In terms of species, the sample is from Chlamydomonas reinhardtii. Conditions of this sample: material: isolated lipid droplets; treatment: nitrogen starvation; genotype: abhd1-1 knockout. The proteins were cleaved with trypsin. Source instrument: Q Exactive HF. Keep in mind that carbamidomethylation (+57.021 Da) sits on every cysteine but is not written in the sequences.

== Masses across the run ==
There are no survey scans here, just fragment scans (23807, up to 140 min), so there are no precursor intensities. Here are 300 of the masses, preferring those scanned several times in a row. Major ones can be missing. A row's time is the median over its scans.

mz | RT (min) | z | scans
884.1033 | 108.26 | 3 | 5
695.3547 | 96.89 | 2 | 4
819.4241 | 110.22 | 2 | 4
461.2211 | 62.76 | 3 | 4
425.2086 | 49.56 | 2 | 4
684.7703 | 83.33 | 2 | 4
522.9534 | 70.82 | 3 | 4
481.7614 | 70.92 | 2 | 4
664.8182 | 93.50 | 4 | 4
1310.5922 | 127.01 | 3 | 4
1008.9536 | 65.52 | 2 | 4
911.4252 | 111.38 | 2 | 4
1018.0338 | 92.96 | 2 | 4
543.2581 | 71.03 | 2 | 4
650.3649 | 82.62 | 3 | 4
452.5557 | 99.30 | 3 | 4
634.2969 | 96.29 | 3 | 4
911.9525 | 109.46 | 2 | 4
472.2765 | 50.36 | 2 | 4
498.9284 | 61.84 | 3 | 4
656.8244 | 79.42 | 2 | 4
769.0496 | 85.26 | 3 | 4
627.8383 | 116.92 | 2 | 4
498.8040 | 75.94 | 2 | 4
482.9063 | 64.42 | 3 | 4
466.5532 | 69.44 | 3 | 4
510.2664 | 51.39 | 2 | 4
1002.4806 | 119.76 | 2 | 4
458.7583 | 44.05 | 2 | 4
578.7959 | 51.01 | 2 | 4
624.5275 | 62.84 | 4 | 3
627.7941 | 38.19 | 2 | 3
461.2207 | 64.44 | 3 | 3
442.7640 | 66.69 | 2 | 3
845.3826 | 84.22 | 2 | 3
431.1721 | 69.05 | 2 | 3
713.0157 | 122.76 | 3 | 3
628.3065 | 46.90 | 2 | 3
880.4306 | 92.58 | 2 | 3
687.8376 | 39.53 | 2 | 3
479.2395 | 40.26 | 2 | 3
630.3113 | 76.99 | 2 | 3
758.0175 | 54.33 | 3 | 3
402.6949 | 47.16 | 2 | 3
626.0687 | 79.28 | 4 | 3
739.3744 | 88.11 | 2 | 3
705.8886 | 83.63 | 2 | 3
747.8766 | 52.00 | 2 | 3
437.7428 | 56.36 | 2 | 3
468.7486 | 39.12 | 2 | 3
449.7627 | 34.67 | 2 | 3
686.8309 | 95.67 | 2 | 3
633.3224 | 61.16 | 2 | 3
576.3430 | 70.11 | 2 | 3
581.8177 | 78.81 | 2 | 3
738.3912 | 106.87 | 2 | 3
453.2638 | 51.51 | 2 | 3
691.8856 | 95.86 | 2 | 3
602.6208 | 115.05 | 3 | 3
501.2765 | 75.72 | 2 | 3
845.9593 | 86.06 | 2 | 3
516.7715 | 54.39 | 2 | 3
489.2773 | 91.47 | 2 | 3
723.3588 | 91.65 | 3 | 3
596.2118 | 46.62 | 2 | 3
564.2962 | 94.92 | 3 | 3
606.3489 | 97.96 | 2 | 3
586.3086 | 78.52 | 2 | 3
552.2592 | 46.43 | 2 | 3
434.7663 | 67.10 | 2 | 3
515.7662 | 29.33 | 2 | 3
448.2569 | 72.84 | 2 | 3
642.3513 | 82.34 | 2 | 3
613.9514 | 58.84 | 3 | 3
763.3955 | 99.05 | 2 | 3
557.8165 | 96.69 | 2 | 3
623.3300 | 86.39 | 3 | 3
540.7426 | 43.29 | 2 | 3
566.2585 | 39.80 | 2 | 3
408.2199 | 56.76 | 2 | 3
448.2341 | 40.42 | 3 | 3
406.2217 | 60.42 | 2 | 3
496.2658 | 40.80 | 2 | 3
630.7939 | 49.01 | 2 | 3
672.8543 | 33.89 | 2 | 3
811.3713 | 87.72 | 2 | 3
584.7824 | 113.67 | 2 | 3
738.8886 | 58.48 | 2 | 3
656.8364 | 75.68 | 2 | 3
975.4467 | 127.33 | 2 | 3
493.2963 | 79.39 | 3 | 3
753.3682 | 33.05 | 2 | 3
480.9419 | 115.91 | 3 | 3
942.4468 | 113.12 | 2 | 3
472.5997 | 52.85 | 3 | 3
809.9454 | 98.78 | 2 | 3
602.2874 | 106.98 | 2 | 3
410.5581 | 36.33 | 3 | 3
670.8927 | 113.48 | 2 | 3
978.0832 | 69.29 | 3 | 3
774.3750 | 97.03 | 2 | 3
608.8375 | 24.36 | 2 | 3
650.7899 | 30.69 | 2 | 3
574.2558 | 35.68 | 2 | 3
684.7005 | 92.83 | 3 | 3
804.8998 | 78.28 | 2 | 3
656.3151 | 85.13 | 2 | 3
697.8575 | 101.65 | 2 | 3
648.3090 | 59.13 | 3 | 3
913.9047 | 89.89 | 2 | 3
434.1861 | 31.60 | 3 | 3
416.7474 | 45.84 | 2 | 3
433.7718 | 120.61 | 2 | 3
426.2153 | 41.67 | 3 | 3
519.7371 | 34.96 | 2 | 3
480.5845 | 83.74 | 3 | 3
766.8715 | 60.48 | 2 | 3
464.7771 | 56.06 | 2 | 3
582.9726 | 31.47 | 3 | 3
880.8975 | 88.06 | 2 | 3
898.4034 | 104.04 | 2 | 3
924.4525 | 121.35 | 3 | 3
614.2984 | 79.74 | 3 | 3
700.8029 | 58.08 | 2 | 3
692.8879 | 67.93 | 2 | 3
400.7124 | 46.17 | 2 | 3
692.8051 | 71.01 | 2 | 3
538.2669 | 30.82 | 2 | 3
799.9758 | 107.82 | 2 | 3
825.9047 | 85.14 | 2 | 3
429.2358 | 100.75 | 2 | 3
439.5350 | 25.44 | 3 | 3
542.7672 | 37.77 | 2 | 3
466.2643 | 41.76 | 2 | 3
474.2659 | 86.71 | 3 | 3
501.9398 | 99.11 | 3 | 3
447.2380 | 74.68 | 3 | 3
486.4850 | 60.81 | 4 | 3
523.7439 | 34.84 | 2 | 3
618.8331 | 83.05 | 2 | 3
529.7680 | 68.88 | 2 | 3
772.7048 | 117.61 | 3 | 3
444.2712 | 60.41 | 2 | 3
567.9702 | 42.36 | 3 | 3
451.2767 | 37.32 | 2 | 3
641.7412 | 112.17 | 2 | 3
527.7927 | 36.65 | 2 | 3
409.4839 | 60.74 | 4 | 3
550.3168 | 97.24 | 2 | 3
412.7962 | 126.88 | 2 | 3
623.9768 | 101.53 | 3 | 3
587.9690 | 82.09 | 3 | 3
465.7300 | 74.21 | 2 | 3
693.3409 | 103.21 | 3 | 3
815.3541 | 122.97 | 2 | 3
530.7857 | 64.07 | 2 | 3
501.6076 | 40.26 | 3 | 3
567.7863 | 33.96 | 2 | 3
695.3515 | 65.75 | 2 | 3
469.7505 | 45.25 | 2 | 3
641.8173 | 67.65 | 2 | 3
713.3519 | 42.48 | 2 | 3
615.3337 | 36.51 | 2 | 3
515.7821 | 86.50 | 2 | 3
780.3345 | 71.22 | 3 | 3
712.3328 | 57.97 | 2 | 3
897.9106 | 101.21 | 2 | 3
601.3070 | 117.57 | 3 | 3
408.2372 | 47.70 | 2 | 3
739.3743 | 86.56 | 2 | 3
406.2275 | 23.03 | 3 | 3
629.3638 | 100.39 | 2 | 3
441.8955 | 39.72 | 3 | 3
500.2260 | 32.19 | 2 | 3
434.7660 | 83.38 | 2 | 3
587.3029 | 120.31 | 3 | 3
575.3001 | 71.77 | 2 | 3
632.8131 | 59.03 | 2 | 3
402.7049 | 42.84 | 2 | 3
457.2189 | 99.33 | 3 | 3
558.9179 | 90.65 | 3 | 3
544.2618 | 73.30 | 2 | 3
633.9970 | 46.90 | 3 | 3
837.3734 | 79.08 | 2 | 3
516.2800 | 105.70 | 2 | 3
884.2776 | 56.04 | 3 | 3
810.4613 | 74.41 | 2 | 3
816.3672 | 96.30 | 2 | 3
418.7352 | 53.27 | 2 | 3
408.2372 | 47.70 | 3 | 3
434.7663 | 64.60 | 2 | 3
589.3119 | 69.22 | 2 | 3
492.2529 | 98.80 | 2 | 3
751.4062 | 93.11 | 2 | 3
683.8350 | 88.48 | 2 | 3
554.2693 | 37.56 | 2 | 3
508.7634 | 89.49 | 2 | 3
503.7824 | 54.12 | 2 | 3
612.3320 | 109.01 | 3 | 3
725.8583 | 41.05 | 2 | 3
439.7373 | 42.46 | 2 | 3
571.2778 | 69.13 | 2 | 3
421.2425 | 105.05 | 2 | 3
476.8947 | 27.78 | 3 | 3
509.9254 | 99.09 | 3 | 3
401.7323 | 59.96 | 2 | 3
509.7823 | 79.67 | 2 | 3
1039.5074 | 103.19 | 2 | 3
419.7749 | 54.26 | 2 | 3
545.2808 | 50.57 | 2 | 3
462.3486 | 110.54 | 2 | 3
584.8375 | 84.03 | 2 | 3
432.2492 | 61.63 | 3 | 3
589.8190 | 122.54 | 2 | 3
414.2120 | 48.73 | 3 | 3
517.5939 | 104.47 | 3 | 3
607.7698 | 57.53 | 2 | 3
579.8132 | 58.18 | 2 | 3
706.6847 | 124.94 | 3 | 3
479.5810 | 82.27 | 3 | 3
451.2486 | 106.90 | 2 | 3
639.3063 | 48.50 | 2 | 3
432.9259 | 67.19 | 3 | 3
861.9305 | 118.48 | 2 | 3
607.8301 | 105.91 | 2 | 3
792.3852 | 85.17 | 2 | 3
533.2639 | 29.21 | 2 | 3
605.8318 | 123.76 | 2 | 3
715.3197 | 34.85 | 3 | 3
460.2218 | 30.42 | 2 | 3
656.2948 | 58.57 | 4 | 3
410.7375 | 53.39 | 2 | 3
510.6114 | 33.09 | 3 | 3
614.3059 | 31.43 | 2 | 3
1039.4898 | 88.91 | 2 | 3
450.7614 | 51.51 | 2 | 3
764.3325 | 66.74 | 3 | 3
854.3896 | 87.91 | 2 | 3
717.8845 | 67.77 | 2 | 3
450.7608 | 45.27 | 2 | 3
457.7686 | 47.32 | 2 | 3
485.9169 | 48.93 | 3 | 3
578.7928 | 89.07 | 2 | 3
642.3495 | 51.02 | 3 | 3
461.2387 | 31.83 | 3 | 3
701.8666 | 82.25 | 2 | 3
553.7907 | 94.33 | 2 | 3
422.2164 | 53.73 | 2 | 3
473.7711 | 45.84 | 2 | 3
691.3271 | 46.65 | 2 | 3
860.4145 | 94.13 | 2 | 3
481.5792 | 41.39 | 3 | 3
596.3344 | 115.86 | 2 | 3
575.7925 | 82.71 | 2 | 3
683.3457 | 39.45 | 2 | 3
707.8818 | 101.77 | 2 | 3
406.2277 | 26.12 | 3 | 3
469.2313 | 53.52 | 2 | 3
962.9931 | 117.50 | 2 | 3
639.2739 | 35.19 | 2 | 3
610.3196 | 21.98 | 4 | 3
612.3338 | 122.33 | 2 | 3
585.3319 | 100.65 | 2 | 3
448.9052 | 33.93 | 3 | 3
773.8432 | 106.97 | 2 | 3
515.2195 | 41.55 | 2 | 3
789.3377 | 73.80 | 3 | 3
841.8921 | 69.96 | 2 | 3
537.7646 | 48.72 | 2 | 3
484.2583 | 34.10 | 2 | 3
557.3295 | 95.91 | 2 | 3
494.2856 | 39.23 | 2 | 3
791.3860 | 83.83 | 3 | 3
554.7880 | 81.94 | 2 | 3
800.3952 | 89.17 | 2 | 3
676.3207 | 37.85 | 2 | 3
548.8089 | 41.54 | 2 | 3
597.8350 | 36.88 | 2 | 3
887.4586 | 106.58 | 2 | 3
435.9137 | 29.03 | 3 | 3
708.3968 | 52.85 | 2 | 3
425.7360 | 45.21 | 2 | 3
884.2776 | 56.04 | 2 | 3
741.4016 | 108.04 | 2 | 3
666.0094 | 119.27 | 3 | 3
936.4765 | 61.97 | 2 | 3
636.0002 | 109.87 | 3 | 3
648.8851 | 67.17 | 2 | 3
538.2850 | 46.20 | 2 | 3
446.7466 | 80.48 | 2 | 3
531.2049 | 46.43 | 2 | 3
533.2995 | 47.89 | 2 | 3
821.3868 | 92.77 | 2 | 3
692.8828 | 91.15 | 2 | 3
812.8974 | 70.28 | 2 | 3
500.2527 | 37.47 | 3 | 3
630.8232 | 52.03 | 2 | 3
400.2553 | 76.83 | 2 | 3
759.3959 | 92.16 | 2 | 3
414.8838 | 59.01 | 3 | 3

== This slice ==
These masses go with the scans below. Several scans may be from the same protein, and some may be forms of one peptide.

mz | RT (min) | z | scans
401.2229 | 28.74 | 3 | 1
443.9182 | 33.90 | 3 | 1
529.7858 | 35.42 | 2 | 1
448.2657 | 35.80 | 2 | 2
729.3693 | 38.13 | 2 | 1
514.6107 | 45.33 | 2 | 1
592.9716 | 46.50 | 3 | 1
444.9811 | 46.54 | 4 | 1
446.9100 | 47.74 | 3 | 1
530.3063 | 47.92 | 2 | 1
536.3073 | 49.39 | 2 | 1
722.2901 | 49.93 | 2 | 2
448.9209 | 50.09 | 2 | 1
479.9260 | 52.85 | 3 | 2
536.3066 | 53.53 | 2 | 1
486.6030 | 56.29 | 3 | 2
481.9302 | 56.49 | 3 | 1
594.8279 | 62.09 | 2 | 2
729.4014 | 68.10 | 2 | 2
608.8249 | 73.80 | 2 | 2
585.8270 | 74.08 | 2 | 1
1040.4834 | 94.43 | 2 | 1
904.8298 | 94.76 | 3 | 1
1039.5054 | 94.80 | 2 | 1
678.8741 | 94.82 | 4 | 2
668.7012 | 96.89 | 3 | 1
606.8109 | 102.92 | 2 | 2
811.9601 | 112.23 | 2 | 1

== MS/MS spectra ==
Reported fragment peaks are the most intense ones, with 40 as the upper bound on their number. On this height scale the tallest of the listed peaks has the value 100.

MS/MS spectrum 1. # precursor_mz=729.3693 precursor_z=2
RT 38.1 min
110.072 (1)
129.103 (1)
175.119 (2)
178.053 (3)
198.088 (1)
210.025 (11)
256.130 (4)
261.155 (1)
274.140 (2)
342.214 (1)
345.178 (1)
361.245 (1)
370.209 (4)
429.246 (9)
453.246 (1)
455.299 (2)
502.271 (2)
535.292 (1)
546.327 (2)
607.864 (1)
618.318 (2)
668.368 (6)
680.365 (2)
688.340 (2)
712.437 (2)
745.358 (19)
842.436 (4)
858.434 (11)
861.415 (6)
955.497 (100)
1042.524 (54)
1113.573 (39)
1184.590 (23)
Best match: SSVAASPLGGEQAAGR (very high, 99%)
From: Uncharacterized protein (CHLRE_05g242858v5, A0A2K3DSE3)
Fragment ions: y10 at 955.497; y11 at 1042.524; y12 at 1113.573; y13 at 1184.590; y8 at 745.358; y9 at 858.434; b3-H2O at 256.130; y7 at 688.340; y5 at 502.271; b3 at 274.140; y1 at 175.119; b4 at 345.178

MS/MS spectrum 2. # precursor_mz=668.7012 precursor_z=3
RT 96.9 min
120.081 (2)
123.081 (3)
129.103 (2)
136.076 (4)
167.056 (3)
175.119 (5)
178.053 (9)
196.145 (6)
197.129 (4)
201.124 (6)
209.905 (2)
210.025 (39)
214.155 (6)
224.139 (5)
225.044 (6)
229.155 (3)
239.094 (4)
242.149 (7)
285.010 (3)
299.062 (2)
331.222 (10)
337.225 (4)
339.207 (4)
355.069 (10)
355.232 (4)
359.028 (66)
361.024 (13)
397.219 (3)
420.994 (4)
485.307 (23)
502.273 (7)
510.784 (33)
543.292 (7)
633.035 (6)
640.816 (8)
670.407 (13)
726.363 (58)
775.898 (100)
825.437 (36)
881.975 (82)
Best match: QLLVVTNTDQVYALDRR (very high, 99%)
From: ER membrane protein complex subunit 1 (CHLRE_01g042550v5, A0A2K3E7I4)
Fragment ions: y13^2 at 775.898; y15^2 at 881.975; y12^2 at 726.363; y14^2 at 825.437; y8^2 at 510.784; y2 at 331.222; b2 at 242.149; y8-NH3^2 at 502.273; VT internal at 201.124; a2 at 214.155; y1 at 175.119; b2-H2O at 224.139; b3 at 355.232; Imm-Y at 136.076; b3-H2O at 337.225; y6^2 at 397.219

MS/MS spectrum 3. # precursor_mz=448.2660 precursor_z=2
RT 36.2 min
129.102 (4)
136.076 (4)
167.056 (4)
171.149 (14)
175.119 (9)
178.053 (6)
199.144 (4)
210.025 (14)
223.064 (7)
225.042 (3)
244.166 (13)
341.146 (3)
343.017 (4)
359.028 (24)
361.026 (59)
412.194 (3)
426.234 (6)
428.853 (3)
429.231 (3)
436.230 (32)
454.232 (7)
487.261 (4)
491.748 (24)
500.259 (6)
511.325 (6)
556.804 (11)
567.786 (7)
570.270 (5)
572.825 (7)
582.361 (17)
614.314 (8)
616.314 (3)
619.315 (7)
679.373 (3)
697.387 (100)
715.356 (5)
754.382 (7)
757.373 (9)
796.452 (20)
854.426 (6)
Best match: VVDAGPLPK (very high, 99%)
From: Phosphodiesterase (CHLRE_13g603000v5, A0A2K3D180)
Fragment ions: y7 at 697.387; y8 at 796.452; y6 at 582.361; a2 at 171.149; y2 at 244.166; y5 at 511.325; b2 at 199.144; y1-H2O at 129.102; y7-H2O at 679.373; DAGP internal at 341.146

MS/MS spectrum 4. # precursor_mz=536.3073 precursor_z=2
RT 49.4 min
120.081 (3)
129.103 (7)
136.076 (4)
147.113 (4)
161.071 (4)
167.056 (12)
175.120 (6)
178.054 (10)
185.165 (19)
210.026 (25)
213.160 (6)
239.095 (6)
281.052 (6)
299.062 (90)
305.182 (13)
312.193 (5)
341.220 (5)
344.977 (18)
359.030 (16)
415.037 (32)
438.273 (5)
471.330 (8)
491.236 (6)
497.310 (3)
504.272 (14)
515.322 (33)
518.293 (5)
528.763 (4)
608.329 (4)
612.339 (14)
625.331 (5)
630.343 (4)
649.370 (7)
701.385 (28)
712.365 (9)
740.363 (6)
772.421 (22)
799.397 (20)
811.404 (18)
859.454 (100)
Best match: VLSAAS[Formyl]PLTGK (high, 90%)
From: Uncharacterized protein (CHLRE_09g405500v5, A0A2K3DF70)
Fragment ions: y9 at 859.454; y5 at 515.322; y7 at 701.385; y8 at 772.421; a2 at 185.165; y6-H2O at 612.339; y3 at 305.182; y1-H2O at 129.103; b2 at 213.160; PLT internal at 312.193; y1 at 147.113; y6 at 630.343; y5-H2O at 497.310

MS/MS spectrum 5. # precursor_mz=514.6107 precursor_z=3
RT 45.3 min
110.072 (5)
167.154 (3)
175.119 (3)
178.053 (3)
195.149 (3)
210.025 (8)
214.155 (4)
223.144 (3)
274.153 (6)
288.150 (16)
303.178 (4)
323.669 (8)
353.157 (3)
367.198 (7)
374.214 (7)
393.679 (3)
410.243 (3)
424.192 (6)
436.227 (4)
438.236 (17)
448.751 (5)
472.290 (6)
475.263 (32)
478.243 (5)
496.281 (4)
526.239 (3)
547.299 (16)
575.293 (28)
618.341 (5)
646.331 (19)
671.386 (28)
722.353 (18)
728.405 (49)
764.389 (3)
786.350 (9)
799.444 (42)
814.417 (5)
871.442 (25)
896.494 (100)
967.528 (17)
Best match: RSVEAKQPQSQQR (high, 90%)
From: Protein kinase domain-containing protein (CHLRE_09g402478v5, A0A2K3DF38)
Fragment ions: b8 at 896.494; b7 at 799.444; b6 at 671.386; y7 at 871.442; y5 at 646.331; b10-H2O^2 at 547.299; y5^2 at 323.669; b8^2 at 448.751; y7^2 at 436.227; y2 at 303.178; y1 at 175.119

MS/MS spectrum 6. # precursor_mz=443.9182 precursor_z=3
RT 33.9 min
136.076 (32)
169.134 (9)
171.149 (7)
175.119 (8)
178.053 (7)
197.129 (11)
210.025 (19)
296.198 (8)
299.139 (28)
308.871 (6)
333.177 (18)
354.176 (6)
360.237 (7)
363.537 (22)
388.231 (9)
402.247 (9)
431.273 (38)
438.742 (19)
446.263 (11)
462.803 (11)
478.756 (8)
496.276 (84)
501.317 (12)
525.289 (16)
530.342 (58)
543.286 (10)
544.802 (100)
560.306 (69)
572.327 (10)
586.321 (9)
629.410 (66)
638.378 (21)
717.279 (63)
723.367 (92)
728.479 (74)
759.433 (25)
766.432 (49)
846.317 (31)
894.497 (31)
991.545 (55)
Best match: GALPPQQLHNVR (very high, 99%)
From: Phosphodiesterase (CHLRE_13g603000v5, A0A2K3D180)
Fragment ions: y9^2 at 544.802; y8^2 at 496.276; y8 at 991.545; y6 at 766.432; y7 at 894.497; y9^3 at 363.537; y5 at 638.378; y4 at 525.289; y3 at 388.231; y1 at 175.119; PQQ internal at 354.176

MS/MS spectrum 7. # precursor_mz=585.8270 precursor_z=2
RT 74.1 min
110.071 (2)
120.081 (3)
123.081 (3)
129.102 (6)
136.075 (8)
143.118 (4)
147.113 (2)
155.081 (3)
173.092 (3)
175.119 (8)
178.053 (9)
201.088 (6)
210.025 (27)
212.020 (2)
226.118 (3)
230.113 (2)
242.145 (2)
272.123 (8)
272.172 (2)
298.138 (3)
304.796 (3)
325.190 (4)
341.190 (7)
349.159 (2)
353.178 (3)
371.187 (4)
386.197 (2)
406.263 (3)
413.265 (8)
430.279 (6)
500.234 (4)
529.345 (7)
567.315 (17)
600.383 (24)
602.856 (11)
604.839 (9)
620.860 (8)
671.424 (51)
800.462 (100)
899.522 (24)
Best match: EAAVEAAVLAAR (very high, 99%)
From: Uncharacterized protein (CHLRE_05g242858v5, A0A2K3DSE3)
Fragment ions: y8 at 800.462; y7 at 671.424; y6 at 600.383; y9 at 899.522; b3 at 272.123; y1 at 175.119; y5 at 529.345; y4 at 430.279; b2 at 201.088; b5 at 500.234; b4 at 371.187; b4-H2O at 353.178; a2 at 173.092

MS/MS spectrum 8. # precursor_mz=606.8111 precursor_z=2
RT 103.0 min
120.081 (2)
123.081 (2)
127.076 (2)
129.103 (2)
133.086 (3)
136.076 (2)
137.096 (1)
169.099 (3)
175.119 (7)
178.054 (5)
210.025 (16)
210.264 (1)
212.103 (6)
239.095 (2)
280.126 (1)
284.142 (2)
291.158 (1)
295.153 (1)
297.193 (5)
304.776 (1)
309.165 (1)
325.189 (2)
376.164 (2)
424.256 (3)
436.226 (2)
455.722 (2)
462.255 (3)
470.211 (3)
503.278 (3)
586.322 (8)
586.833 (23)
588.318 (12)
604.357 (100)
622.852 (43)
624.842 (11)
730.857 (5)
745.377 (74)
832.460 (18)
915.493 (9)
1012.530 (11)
Best match: EAPAVPWWTR (high, 95%)
From: AB hydrolase-1 domain-containing protein (CHLRE_01g000300v5, A0A2K3E4S1)
Fragment ions: y5 at 745.377; y8 at 1012.530; y7 at 915.493; y1 at 175.119; y3 at 462.255; b3-H2O at 280.126

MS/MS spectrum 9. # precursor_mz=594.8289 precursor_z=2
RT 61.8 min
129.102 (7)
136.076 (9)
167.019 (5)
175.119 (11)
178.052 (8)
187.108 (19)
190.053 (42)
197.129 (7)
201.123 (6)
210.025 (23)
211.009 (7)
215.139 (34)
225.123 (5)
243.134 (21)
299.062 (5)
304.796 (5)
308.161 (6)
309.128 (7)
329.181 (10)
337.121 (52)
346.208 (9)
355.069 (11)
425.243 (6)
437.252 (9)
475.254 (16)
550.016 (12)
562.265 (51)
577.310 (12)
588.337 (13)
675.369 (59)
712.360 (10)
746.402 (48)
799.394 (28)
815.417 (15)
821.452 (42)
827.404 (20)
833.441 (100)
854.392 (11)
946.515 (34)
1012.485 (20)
Best match: ELLSASLEQAK (very high, 99%)
From: Uncharacterized protein (CHLRE_09g405500v5, A0A2K3DF70)
Fragment ions: y8 at 833.441; y6 at 675.369; y7 at 746.402; a2 at 215.139; y9 at 946.515; b2 at 243.134; y4 at 475.254; y8-H2O at 815.417; y5 at 588.337; y3-NH3 at 329.181; y3 at 346.208; y1-H2O at 129.102; y2-NH3 at 201.123; b4-H2O at 425.243; b2-H2O at 225.123

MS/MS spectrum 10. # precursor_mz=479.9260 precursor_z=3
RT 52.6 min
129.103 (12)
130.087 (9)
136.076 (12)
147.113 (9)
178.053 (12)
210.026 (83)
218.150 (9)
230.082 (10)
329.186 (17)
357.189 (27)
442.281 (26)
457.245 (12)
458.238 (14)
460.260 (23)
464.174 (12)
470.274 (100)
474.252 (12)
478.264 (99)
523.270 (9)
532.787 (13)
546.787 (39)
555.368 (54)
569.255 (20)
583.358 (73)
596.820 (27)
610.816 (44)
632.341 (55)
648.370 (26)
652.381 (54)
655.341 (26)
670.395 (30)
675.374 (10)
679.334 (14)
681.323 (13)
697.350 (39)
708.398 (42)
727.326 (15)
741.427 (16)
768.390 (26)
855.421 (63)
Best match: ARELLSASLEQAK, carrying a sodium ion in place of a proton (+21.982 Da) at an undetermined site (high, 90%)
From: Uncharacterized protein (CHLRE_09g405500v5, A0A2K3DF70)
Fragment ions: b4 at 470.274; b5 at 583.358; y8 at 855.421; b6-H2O at 652.381; b11^2 at 610.816; y6 at 697.350; b10^2 at 546.787; b6 at 670.395; b3 at 357.189; y11-H2O^2 at 596.820; a4 at 442.281; y7 at 768.390; y3-NH3 at 329.186; b7 at 741.427; y6-H2O at 679.334; y10-NH3^2 at 532.787; parent-NH3^3 at 474.252; y1-H2O at 129.103; y1 at 147.113; y2 at 218.150; y1-NH3 at 130.087

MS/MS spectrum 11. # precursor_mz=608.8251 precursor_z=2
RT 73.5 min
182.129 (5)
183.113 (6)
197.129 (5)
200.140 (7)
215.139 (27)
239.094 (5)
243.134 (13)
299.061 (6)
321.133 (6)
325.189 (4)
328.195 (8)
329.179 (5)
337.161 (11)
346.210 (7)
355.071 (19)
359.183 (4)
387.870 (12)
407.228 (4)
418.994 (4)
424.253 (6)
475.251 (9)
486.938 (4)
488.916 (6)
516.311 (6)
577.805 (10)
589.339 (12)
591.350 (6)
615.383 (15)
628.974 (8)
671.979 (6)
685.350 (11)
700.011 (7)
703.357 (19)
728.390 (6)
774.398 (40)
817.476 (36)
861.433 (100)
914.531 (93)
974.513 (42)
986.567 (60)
Against scan 9, this peptide measures about 27.99 Da heavier. Shared peaks include scan 9's b2, y3 and y4. Shifted by that mass: that scan's y6 to 703.357, y7 to 774.398, y8 to 861.433, y9 to 974.513.
Best match: ELLSAS[Formyl]LEQAK (high, 90%)
From: Uncharacterized protein (CHLRE_09g405500v5, A0A2K3DF70)
Fragment ions: y8 at 861.433; y9 at 974.513; y7 at 774.398; a2 at 215.139; y6 at 703.357; b2 at 243.134; y6-H2O at 685.350; y4 at 475.251; y3-H2O at 328.195; y2-H2O at 200.140; y3 at 346.210; y3-NH3 at 329.179

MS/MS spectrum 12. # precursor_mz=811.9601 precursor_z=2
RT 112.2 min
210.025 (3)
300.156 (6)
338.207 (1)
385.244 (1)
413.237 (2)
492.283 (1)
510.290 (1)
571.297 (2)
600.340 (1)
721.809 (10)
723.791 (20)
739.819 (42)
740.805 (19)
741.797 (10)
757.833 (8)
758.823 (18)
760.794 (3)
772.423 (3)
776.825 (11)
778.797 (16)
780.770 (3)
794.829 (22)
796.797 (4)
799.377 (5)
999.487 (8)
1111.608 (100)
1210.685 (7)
Best match: LDALVPELTAAPAVSR (high, 90%)
From: ER membrane protein complex subunit 1 (CHLRE_01g042550v5, A0A2K3E7I4)
Fragment ions: y11 at 1111.608; y12 at 1210.685; b3 at 300.156; y8 at 772.423; b4 at 413.237; y6 at 600.340; a4 at 385.244

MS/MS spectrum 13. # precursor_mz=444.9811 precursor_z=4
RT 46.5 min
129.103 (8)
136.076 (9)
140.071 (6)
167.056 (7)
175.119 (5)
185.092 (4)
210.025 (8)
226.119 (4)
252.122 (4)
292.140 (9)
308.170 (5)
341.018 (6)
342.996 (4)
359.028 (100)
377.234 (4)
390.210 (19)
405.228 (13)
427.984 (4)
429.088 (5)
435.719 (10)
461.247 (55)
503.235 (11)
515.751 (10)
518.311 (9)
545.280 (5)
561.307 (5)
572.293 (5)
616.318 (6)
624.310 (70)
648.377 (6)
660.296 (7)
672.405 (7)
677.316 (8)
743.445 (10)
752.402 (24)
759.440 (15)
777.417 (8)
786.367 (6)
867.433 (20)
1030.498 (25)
Best match: QTPGHLIYDKYASQR (very high, 99%)
From: Phosphodiesterase (CHLRE_13g603000v5, A0A2K3D180)
Fragment ions: y5 at 624.310; y4 at 461.247; y8 at 1030.498; y6 at 752.402; y7 at 867.433; y3 at 390.210; b5-H2O at 503.235; y8^2 at 515.751; Imm-Y at 136.076; PGHLI internal at 518.311; PGH internal at 292.140; b6-H2O at 616.318; GHL internal at 308.170; y1 at 175.119; y9^2 at 572.293; b5-H2O^2 at 252.122

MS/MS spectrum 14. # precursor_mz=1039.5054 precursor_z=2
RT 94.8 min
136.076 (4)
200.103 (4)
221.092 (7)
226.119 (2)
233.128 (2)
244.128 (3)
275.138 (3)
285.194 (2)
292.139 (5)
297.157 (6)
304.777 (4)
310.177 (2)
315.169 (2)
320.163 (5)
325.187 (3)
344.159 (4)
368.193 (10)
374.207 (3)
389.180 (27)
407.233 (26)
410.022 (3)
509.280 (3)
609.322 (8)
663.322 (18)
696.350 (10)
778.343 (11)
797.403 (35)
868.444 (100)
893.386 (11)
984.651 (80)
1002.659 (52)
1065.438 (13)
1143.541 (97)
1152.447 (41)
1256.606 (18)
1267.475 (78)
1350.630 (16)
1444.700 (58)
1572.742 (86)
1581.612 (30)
Best match: YGVSVGASTLGW[Dioxidation]ATSTTPYK (high, 90%)
From: Uncharacterized protein (CHLRE_09g405500v5, A0A2K3DF70)
Fragment ions: y8 at 868.444; y10 at 1143.541; y15 at 1572.742; y13 at 1444.700; y7 at 797.403; b4-H2O at 389.180; y3 at 407.233; y11 at 1256.606; y6 at 696.350; y5 at 609.322; b2 at 221.092; b3 at 320.163; Imm-Y at 136.076; GVS internal at 244.128; y2 at 310.177; GVS-H2O internal at 226.119; SVGA internal at 315.169

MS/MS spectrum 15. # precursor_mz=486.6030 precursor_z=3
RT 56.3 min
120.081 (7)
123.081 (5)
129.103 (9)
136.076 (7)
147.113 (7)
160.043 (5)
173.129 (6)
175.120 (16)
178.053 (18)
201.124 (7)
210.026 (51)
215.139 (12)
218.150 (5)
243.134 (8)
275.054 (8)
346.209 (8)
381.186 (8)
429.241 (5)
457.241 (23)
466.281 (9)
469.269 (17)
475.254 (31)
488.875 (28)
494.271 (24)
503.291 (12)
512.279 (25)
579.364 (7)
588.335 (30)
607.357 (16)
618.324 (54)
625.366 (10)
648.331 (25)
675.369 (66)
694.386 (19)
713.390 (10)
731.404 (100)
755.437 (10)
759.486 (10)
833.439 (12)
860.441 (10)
Compared with scan 9, the neutral mass is about 269.14 Da heavier. The peaks in common include scan 9's y3, y4, y5, y6 and y8. Shifted by that mass: scan 9's b2 to 512.279 (b4 here).
Best match: [Acetyl]-ARELLSASLEQAK (high, 85%) or something else (very low, 15%)
From: Uncharacterized protein (CHLRE_09g405500v5, A0A2K3DF70)
Fragment ions: y6 at 675.369; y4 at 475.254; y5 at 588.335; b4 at 512.279; b4-H2O at 494.271; y4-H2O at 457.241; b6-H2O at 694.386; b5-H2O at 607.357; y8 at 833.439; b5 at 625.366; y1-H2O at 129.103; b3-H2O at 381.186; y3 at 346.209; y2-NH3 at 201.124; y1 at 147.113; y2 at 218.150

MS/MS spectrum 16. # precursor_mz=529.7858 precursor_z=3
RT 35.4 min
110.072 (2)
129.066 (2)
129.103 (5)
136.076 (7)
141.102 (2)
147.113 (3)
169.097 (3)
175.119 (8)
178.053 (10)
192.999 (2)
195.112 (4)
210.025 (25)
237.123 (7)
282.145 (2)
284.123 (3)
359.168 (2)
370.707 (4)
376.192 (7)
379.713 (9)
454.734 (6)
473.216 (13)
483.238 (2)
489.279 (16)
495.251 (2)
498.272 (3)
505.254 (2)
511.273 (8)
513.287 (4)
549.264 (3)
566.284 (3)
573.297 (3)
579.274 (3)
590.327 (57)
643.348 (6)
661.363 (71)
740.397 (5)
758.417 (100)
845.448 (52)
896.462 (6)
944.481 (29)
Best match: unassigned

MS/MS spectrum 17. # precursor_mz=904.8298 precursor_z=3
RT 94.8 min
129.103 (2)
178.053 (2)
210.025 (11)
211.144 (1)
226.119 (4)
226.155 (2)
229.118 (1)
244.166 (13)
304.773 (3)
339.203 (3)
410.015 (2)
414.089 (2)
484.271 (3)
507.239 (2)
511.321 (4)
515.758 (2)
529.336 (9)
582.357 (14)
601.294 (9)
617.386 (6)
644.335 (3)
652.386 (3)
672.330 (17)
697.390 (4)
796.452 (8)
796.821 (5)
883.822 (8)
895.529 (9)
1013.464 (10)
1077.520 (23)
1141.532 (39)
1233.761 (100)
Relative to scan 3, this peptide measures about 1816.95 Da heavier. The peaks in common include scan 3's y2, y5, y6, y7 and y8.
Best match: VEDTRAPPM[Oxidation]QPQLPLKVVDAGPLPK (very high, 99%)
From: Phosphodiesterase (CHLRE_13g603000v5, A0A2K3D180)
Fragment ions: y12 at 1233.761; b10 at 1141.532; b6 at 672.330; y6 at 582.357; y2 at 244.166; b9 at 1013.464; y9 at 895.529; b5 at 601.294; y8 at 796.452; y12^2 at 617.386; y5 at 511.321; y7 at 697.390; QP internal at 226.119; PQL internal at 339.203; a6 at 644.335; b9^2 at 507.239; y2-H2O at 226.155; y1-H2O at 129.103; LP internal at 211.144; b2 at 229.118

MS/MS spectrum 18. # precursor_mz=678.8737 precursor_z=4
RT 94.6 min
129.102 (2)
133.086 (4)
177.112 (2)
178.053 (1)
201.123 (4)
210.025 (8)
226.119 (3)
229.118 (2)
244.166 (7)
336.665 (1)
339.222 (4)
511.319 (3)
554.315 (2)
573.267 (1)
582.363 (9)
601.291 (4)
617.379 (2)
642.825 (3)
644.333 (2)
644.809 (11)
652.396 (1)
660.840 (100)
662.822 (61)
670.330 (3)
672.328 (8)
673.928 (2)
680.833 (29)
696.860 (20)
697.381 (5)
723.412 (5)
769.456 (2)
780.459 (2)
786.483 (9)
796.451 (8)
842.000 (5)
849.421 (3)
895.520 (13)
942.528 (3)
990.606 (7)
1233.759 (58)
The same neutral mass as scan 17, in a different charge state and at about the same time. Recurring here: scan 17's y2, y5, y6, y7, y8, y9, y12 and y12^2.
Best match: VEDTRAPPM[Oxidation]QPQLPLKVVDAGPLPK (very high, 99%)
From: Phosphodiesterase (CHLRE_13g603000v5, A0A2K3D180)
Fragment ions: y12 at 1233.759; y9 at 895.520; y15^2 at 786.483; y6 at 582.363; b6 at 672.328; y8 at 796.451; y2 at 244.166; y7 at 697.381; y16-NH3^2 at 842.000; a2 at 201.123; b5 at 601.291; y5 at 511.319; AGP internal at 226.119; b8-NH3 at 849.421; y12^2 at 617.379; a6 at 644.333; y13^2 at 673.928; b2 at 229.118; y1-H2O at 129.102; PLKVVD internal at 652.396; b6^2 at 336.665

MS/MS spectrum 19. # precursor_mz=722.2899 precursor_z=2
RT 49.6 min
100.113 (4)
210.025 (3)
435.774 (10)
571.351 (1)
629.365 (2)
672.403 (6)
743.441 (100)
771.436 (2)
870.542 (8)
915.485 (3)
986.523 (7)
Best match: no reliable match

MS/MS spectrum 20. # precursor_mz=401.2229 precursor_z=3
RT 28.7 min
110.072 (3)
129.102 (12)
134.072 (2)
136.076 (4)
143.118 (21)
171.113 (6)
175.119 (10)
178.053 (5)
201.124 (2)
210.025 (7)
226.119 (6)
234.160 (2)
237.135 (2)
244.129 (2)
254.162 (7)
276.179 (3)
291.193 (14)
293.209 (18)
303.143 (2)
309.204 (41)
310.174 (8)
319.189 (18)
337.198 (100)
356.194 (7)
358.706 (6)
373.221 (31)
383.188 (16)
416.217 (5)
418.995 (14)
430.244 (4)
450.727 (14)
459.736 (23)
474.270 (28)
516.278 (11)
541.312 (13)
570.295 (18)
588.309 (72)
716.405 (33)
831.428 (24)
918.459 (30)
Best match: GLLSDKNTPTR (very high, 99%)
From: ER membrane protein complex subunit 1 (CHLRE_01g042550v5, A0A2K3E7I4)
Fragment ions: y5 at 588.309; y6 at 716.405; y3 at 373.221; y8 at 918.459; y4 at 474.270; y7 at 831.428; y8^2 at 459.736; a2 at 143.118; y5-H2O at 570.295; y8-H2O^2 at 450.727; y9^2 at 516.278; y1 at 175.119; y3-NH3 at 356.194; b2 at 171.113; y6^2 at 358.706; y7^2 at 416.217; DK internal at 244.129; LS internal at 201.124

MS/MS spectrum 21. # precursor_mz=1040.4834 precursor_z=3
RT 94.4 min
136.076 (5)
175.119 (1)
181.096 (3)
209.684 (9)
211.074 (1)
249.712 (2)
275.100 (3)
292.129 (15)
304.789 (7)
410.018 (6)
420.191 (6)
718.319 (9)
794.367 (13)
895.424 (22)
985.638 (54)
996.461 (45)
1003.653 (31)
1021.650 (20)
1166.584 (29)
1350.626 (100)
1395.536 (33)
Best match: YQQPPGEGETQHDLASDVAVTTTSSSWAR via the M+1 peak (high, 85%) or something else (very low, 15%)
From: Uncharacterized protein mtA4 (mtA4, Q6PLP7)
Fragment ions: y9 at 996.461; y11 at 1166.584; y8 at 895.424; b2 at 292.129; y7 at 794.367; b3 at 420.191; Imm-Y at 136.076; b2-NH3 at 275.100; y1 at 175.119

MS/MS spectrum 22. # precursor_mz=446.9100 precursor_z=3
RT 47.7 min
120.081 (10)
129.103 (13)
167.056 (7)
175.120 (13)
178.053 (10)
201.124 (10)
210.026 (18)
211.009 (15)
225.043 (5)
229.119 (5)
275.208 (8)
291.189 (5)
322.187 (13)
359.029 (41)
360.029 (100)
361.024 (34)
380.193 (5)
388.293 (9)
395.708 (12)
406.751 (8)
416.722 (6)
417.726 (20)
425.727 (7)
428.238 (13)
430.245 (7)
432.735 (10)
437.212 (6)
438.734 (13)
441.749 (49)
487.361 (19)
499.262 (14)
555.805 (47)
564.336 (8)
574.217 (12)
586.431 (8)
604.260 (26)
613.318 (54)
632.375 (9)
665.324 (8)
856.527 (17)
Best match: IDLDTAEHLRR (very high, 99%)
From: Phosphodiesterase (CHLRE_13g603000v5, A0A2K3D180)
Fragment ions: y10^2 at 613.318; y7^2 at 441.749; y9^2 at 555.805; y8^2 at 499.262; y1 at 175.120; a2 at 201.124; y4-NH3 at 564.336; b2 at 229.119; y4^2 at 291.189; EHL internal at 380.193

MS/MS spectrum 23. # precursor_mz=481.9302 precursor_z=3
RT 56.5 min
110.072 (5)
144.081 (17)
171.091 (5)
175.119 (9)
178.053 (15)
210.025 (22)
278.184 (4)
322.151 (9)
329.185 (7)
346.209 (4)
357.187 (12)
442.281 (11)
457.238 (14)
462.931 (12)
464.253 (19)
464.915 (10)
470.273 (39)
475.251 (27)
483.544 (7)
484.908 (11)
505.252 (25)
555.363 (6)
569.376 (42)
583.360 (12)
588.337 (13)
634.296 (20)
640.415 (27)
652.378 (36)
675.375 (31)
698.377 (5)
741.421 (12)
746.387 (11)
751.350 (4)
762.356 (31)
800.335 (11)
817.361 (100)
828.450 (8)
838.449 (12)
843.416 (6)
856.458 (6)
Best match: ARELLSAS[Formyl]LEQAK (low, 45%) or ARELLS[Formyl]ASLEQAK (low, 45%)
From: Uncharacterized protein (CHLRE_09g405500v5, A0A2K3DF70)
Fragment ions (best match): b4 at 470.273; b6-H2O at 652.378; y4 at 475.251; y4-H2O at 457.238; y5 at 588.337; b8-H2O at 838.449; b5 at 583.360; b3 at 357.187; b7 at 741.421; a4 at 442.281; y3-NH3 at 329.185; y8-H2O at 843.416; a5 at 555.363; b8 at 856.458; y3 at 346.209

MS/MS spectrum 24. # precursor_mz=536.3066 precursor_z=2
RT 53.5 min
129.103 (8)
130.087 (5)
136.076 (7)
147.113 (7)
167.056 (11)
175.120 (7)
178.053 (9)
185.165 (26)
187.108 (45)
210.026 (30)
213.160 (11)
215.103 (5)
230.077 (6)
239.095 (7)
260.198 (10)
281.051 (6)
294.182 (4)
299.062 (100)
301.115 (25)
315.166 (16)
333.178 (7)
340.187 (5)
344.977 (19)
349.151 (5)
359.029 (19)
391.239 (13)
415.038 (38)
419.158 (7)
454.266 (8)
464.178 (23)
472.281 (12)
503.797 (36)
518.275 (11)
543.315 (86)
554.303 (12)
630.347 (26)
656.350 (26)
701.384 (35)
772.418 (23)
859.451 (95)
The same precursor as scan 4, but 4 min later. A modification may sit on another residue here, which would move the fragments between the two sites. The peaks in common include that scan's b2, y1, y6, y7, y8 and y9.
Best match: VLSAASPLT[Formyl]GK (high, 85%) or something else (very low, 15%)
From: Uncharacterized protein (CHLRE_09g405500v5, A0A2K3DF70)
Fragment ions: y9 at 859.451; y5 at 543.315; y2-NH3 at 187.108; y7 at 701.384; a2 at 185.165; y6 at 630.347; y8 at 772.418; y3-H2O at 315.166; b2 at 213.160; y1-H2O at 129.103; y1 at 147.113; y3 at 333.178; PLT[Formyl] internal at 340.187; y1-NH3 at 130.087

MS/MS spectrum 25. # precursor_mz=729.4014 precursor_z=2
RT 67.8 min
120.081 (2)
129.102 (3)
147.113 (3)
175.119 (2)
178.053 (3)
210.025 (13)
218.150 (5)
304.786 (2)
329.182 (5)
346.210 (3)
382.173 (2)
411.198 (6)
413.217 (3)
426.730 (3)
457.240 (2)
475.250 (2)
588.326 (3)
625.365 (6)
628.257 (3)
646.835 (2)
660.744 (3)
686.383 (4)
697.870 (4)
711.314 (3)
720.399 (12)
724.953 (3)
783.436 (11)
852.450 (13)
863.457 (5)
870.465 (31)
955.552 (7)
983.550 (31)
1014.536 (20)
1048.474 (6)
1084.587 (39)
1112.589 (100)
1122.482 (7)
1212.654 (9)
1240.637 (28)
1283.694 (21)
The same neutral mass as scan 15, at another charge, but 12 min later. Shared peaks include that scan's b5, y1, y2, y3, y4 and y5.
Best match: [Acetyl]-ARELLSASLEQAK (moderate, 75%) or something else (very low, 25%)
From: Uncharacterized protein (CHLRE_09g405500v5, A0A2K3DF70), if the peptide is right
Fragment ions: b10 at 1112.589; b9 at 983.550; b8 at 870.465; b11 at 1240.637; b8-H2O at 852.450; parent-H2O^2 at 720.399; b7 at 783.436; a11 at 1212.654; a9 at 955.552; b5 at 625.365; y3-NH3 at 329.182; y2 at 218.150; y5 at 588.326; y1-H2O at 129.102; b8-H2O^2 at 426.730; y3 at 346.210; y1 at 147.113; b3-NH3 at 382.173; y4 at 475.250; y4-H2O at 457.240

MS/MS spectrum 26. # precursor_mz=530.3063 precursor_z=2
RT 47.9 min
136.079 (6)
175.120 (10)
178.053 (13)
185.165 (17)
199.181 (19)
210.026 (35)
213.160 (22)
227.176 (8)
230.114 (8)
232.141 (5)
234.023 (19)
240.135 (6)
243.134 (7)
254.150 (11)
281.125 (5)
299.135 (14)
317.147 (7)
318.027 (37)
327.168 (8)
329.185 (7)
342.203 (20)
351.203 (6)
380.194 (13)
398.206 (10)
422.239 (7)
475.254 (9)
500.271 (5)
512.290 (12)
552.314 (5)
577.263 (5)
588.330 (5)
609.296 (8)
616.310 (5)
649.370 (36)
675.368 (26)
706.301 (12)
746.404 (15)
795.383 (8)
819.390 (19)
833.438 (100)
Compared with scan 9, this peptide measures about 129.05 Da lighter. Shared peaks include that scan's y4, y5, y6, y7 and y8.
Best match: LLSASLEQAK (very high, 99%)
From: Uncharacterized protein (CHLRE_09g405500v5, A0A2K3DF70)
Fragment ions: y8 at 833.438; y6 at 675.368; a2 at 199.181; y7 at 746.404; y4 at 475.254; b2 at 227.176; y3-NH3 at 329.185; y5 at 588.330

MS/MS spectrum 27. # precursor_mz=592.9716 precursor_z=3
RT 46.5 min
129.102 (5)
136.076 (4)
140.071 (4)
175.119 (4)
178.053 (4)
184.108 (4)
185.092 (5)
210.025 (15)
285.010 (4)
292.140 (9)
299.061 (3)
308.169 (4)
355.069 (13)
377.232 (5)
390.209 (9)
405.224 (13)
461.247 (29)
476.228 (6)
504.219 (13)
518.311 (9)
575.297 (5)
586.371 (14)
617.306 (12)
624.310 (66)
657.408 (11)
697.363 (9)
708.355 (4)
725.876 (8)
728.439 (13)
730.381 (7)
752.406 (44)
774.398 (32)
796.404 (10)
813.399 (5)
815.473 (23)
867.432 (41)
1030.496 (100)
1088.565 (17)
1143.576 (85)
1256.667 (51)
The same neutral mass as scan 13, at another charge and at about the same time. The peaks in common include that scan's y1, y3, y4, y5, y6, y7 and y8.
Best match: QTPGHLIYDKYASQR (very high, 99%)
From: Phosphodiesterase (CHLRE_13g603000v5, A0A2K3D180)
Fragment ions: y8 at 1030.496; y9 at 1143.576; y5 at 624.310; y10 at 1256.667; y6 at 752.406; y7 at 867.432; y13^2 at 774.398; y4 at 461.247; PGHL internal at 405.224; b5-NH3 at 504.219; b6-NH3 at 617.306; PGHLI internal at 518.311; y11^2 at 697.363; y3 at 390.209; PGH internal at 292.140; y12^2 at 725.876; GHL internal at 308.169; y1 at 175.119; Imm-Y at 136.076

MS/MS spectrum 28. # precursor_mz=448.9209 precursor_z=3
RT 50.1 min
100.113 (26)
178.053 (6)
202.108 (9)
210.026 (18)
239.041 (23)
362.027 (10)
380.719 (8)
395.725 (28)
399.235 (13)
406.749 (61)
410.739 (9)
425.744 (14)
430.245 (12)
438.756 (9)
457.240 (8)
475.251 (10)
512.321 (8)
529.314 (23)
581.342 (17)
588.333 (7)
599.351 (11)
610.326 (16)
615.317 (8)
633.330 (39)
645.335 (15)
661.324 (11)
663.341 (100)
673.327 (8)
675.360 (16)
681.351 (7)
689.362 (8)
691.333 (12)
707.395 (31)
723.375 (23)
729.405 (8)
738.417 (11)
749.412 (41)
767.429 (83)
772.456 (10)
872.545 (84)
Relative to scan 9, this peptide measures about 156.10 Da heavier. The peaks in common include that scan's y4, y5 and y6. Moved by the same mass: scan 9's b2 to 399.235 (b3 here).
Best match: RELLSASLEQAK (high, 90%)
From: Uncharacterized protein (CHLRE_09g405500v5, A0A2K3DF70)
Fragment ions: b5-H2O at 581.342; y6 at 675.360; b3 at 399.235; b5 at 599.351; y4 at 475.251; y4-H2O at 457.240; b4 at 512.321; y5 at 588.333

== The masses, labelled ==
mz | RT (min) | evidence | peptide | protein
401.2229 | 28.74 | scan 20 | GLLSDKNTPTR | ER membrane protein complex subunit 1 (A0A2K3E7I4)
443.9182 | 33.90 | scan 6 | GALPPQQLHNVR | Phosphodiesterase (A0A2K3D180)
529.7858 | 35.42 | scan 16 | not assigned | -
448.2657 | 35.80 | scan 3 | VVDAGPLPK | Phosphodiesterase (A0A2K3D180)
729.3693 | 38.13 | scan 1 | SSVAASPLGGEQAAGR | Uncharacterized protein (A0A2K3DSE3)
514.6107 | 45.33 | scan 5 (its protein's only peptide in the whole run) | RSVEAKQPQSQQR | Protein kinase domain-containing protein (A0A2K3DF38) (rests on one peptide)
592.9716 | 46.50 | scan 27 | QTPGHLIYDKYASQR | Phosphodiesterase (A0A2K3D180)
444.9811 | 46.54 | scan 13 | QTPGHLIYDKYASQR | Phosphodiesterase (A0A2K3D180)
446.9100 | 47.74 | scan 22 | IDLDTAEHLRR | Phosphodiesterase (A0A2K3D180)
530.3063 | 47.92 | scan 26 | LLSASLEQAK | Uncharacterized protein (A0A2K3DF70)
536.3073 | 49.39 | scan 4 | VLSAAS[Formyl]PLTGK | Uncharacterized protein (A0A2K3DF70)
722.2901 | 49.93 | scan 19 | not assigned | -
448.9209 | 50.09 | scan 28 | RELLSASLEQAK | Uncharacterized protein (A0A2K3DF70)
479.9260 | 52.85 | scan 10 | ARELLSASLEQAK + a sodium ion in place of a proton (+21.982 Da) (site open) | Uncharacterized protein (A0A2K3DF70)
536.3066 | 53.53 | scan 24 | VLSAASPLT[Formyl]GK | Uncharacterized protein (A0A2K3DF70)
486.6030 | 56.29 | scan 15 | [Acetyl]-ARELLSASLEQAK | Uncharacterized protein (A0A2K3DF70)
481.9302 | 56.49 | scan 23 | ARELLSAS[Formyl]LEQAK (site uncertain) | Uncharacterized protein (A0A2K3DF70)
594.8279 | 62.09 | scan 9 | ELLSASLEQAK | Uncharacterized protein (A0A2K3DF70)
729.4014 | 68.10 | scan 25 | [Acetyl]-ARELLSASLEQAK (uncertain) | Uncharacterized protein (A0A2K3DF70), if the peptide is right
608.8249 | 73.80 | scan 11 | ELLSAS[Formyl]LEQAK | Uncharacterized protein (A0A2K3DF70)
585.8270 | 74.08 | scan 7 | EAAVEAAVLAAR | Uncharacterized protein (A0A2K3DSE3)
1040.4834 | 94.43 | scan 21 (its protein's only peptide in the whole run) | YQQPPGEGETQHDLASDVAVTTTSSSWAR via the M+1 peak | mtA4 (rests on one peptide)
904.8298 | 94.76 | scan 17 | VEDTRAPPM[Oxidation]QPQLPLKVVDAGPLPK | Phosphodiesterase (A0A2K3D180)
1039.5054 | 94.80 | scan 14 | YGVSVGASTLGW[Dioxidation]ATSTTPYK | Uncharacterized protein (A0A2K3DF70)
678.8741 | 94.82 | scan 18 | VEDTRAPPM[Oxidation]QPQLPLKVVDAGPLPK | Phosphodiesterase (A0A2K3D180)
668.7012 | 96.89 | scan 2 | QLLVVTNTDQVYALDRR | ER membrane protein complex subunit 1 (A0A2K3E7I4)
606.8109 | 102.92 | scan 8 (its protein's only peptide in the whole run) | EAPAVPWWTR | AB hydrolase-1 domain-containing protein (A0A2K3E4S1) (rests on one peptide)
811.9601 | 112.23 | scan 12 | LDALVPELTAAPAVSR | ER membrane protein complex subunit 1 (A0A2K3E7I4)

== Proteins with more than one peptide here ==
- Scans 1 and 7: 2 peptides of Uncharacterized protein (CHLRE_05g242858v5, A0A2K3DSE3). These scans cover residues 762-777 and 1735-1746 of its 2475 residues.
- Scans 2, 12 and 20: 3 peptides of ER membrane protein complex subunit 1 (CHLRE_01g042550v5, A0A2K3E7I4). These scans cover residues 259-274, 474-484 and 837-853 of its 972 residues.
- Scans 3, 6, 13, 17, 18, 22 and 27: 5 peptides of Phosphodiesterase (CHLRE_13g603000v5, A0A2K3D180). These scans cover residues 27-37, 41-52, 87-101 and 457-481 of its 484 residues.
- Scans 4, 9, 10, 11, 14, 15, 23, 24, 26 and 28: 6 peptides of Uncharacterized protein (CHLRE_09g405500v5, A0A2K3DF70). These scans cover residues 137-149, 177-187 and 207-226 of its 255 residues. Scan 25 may belong here too.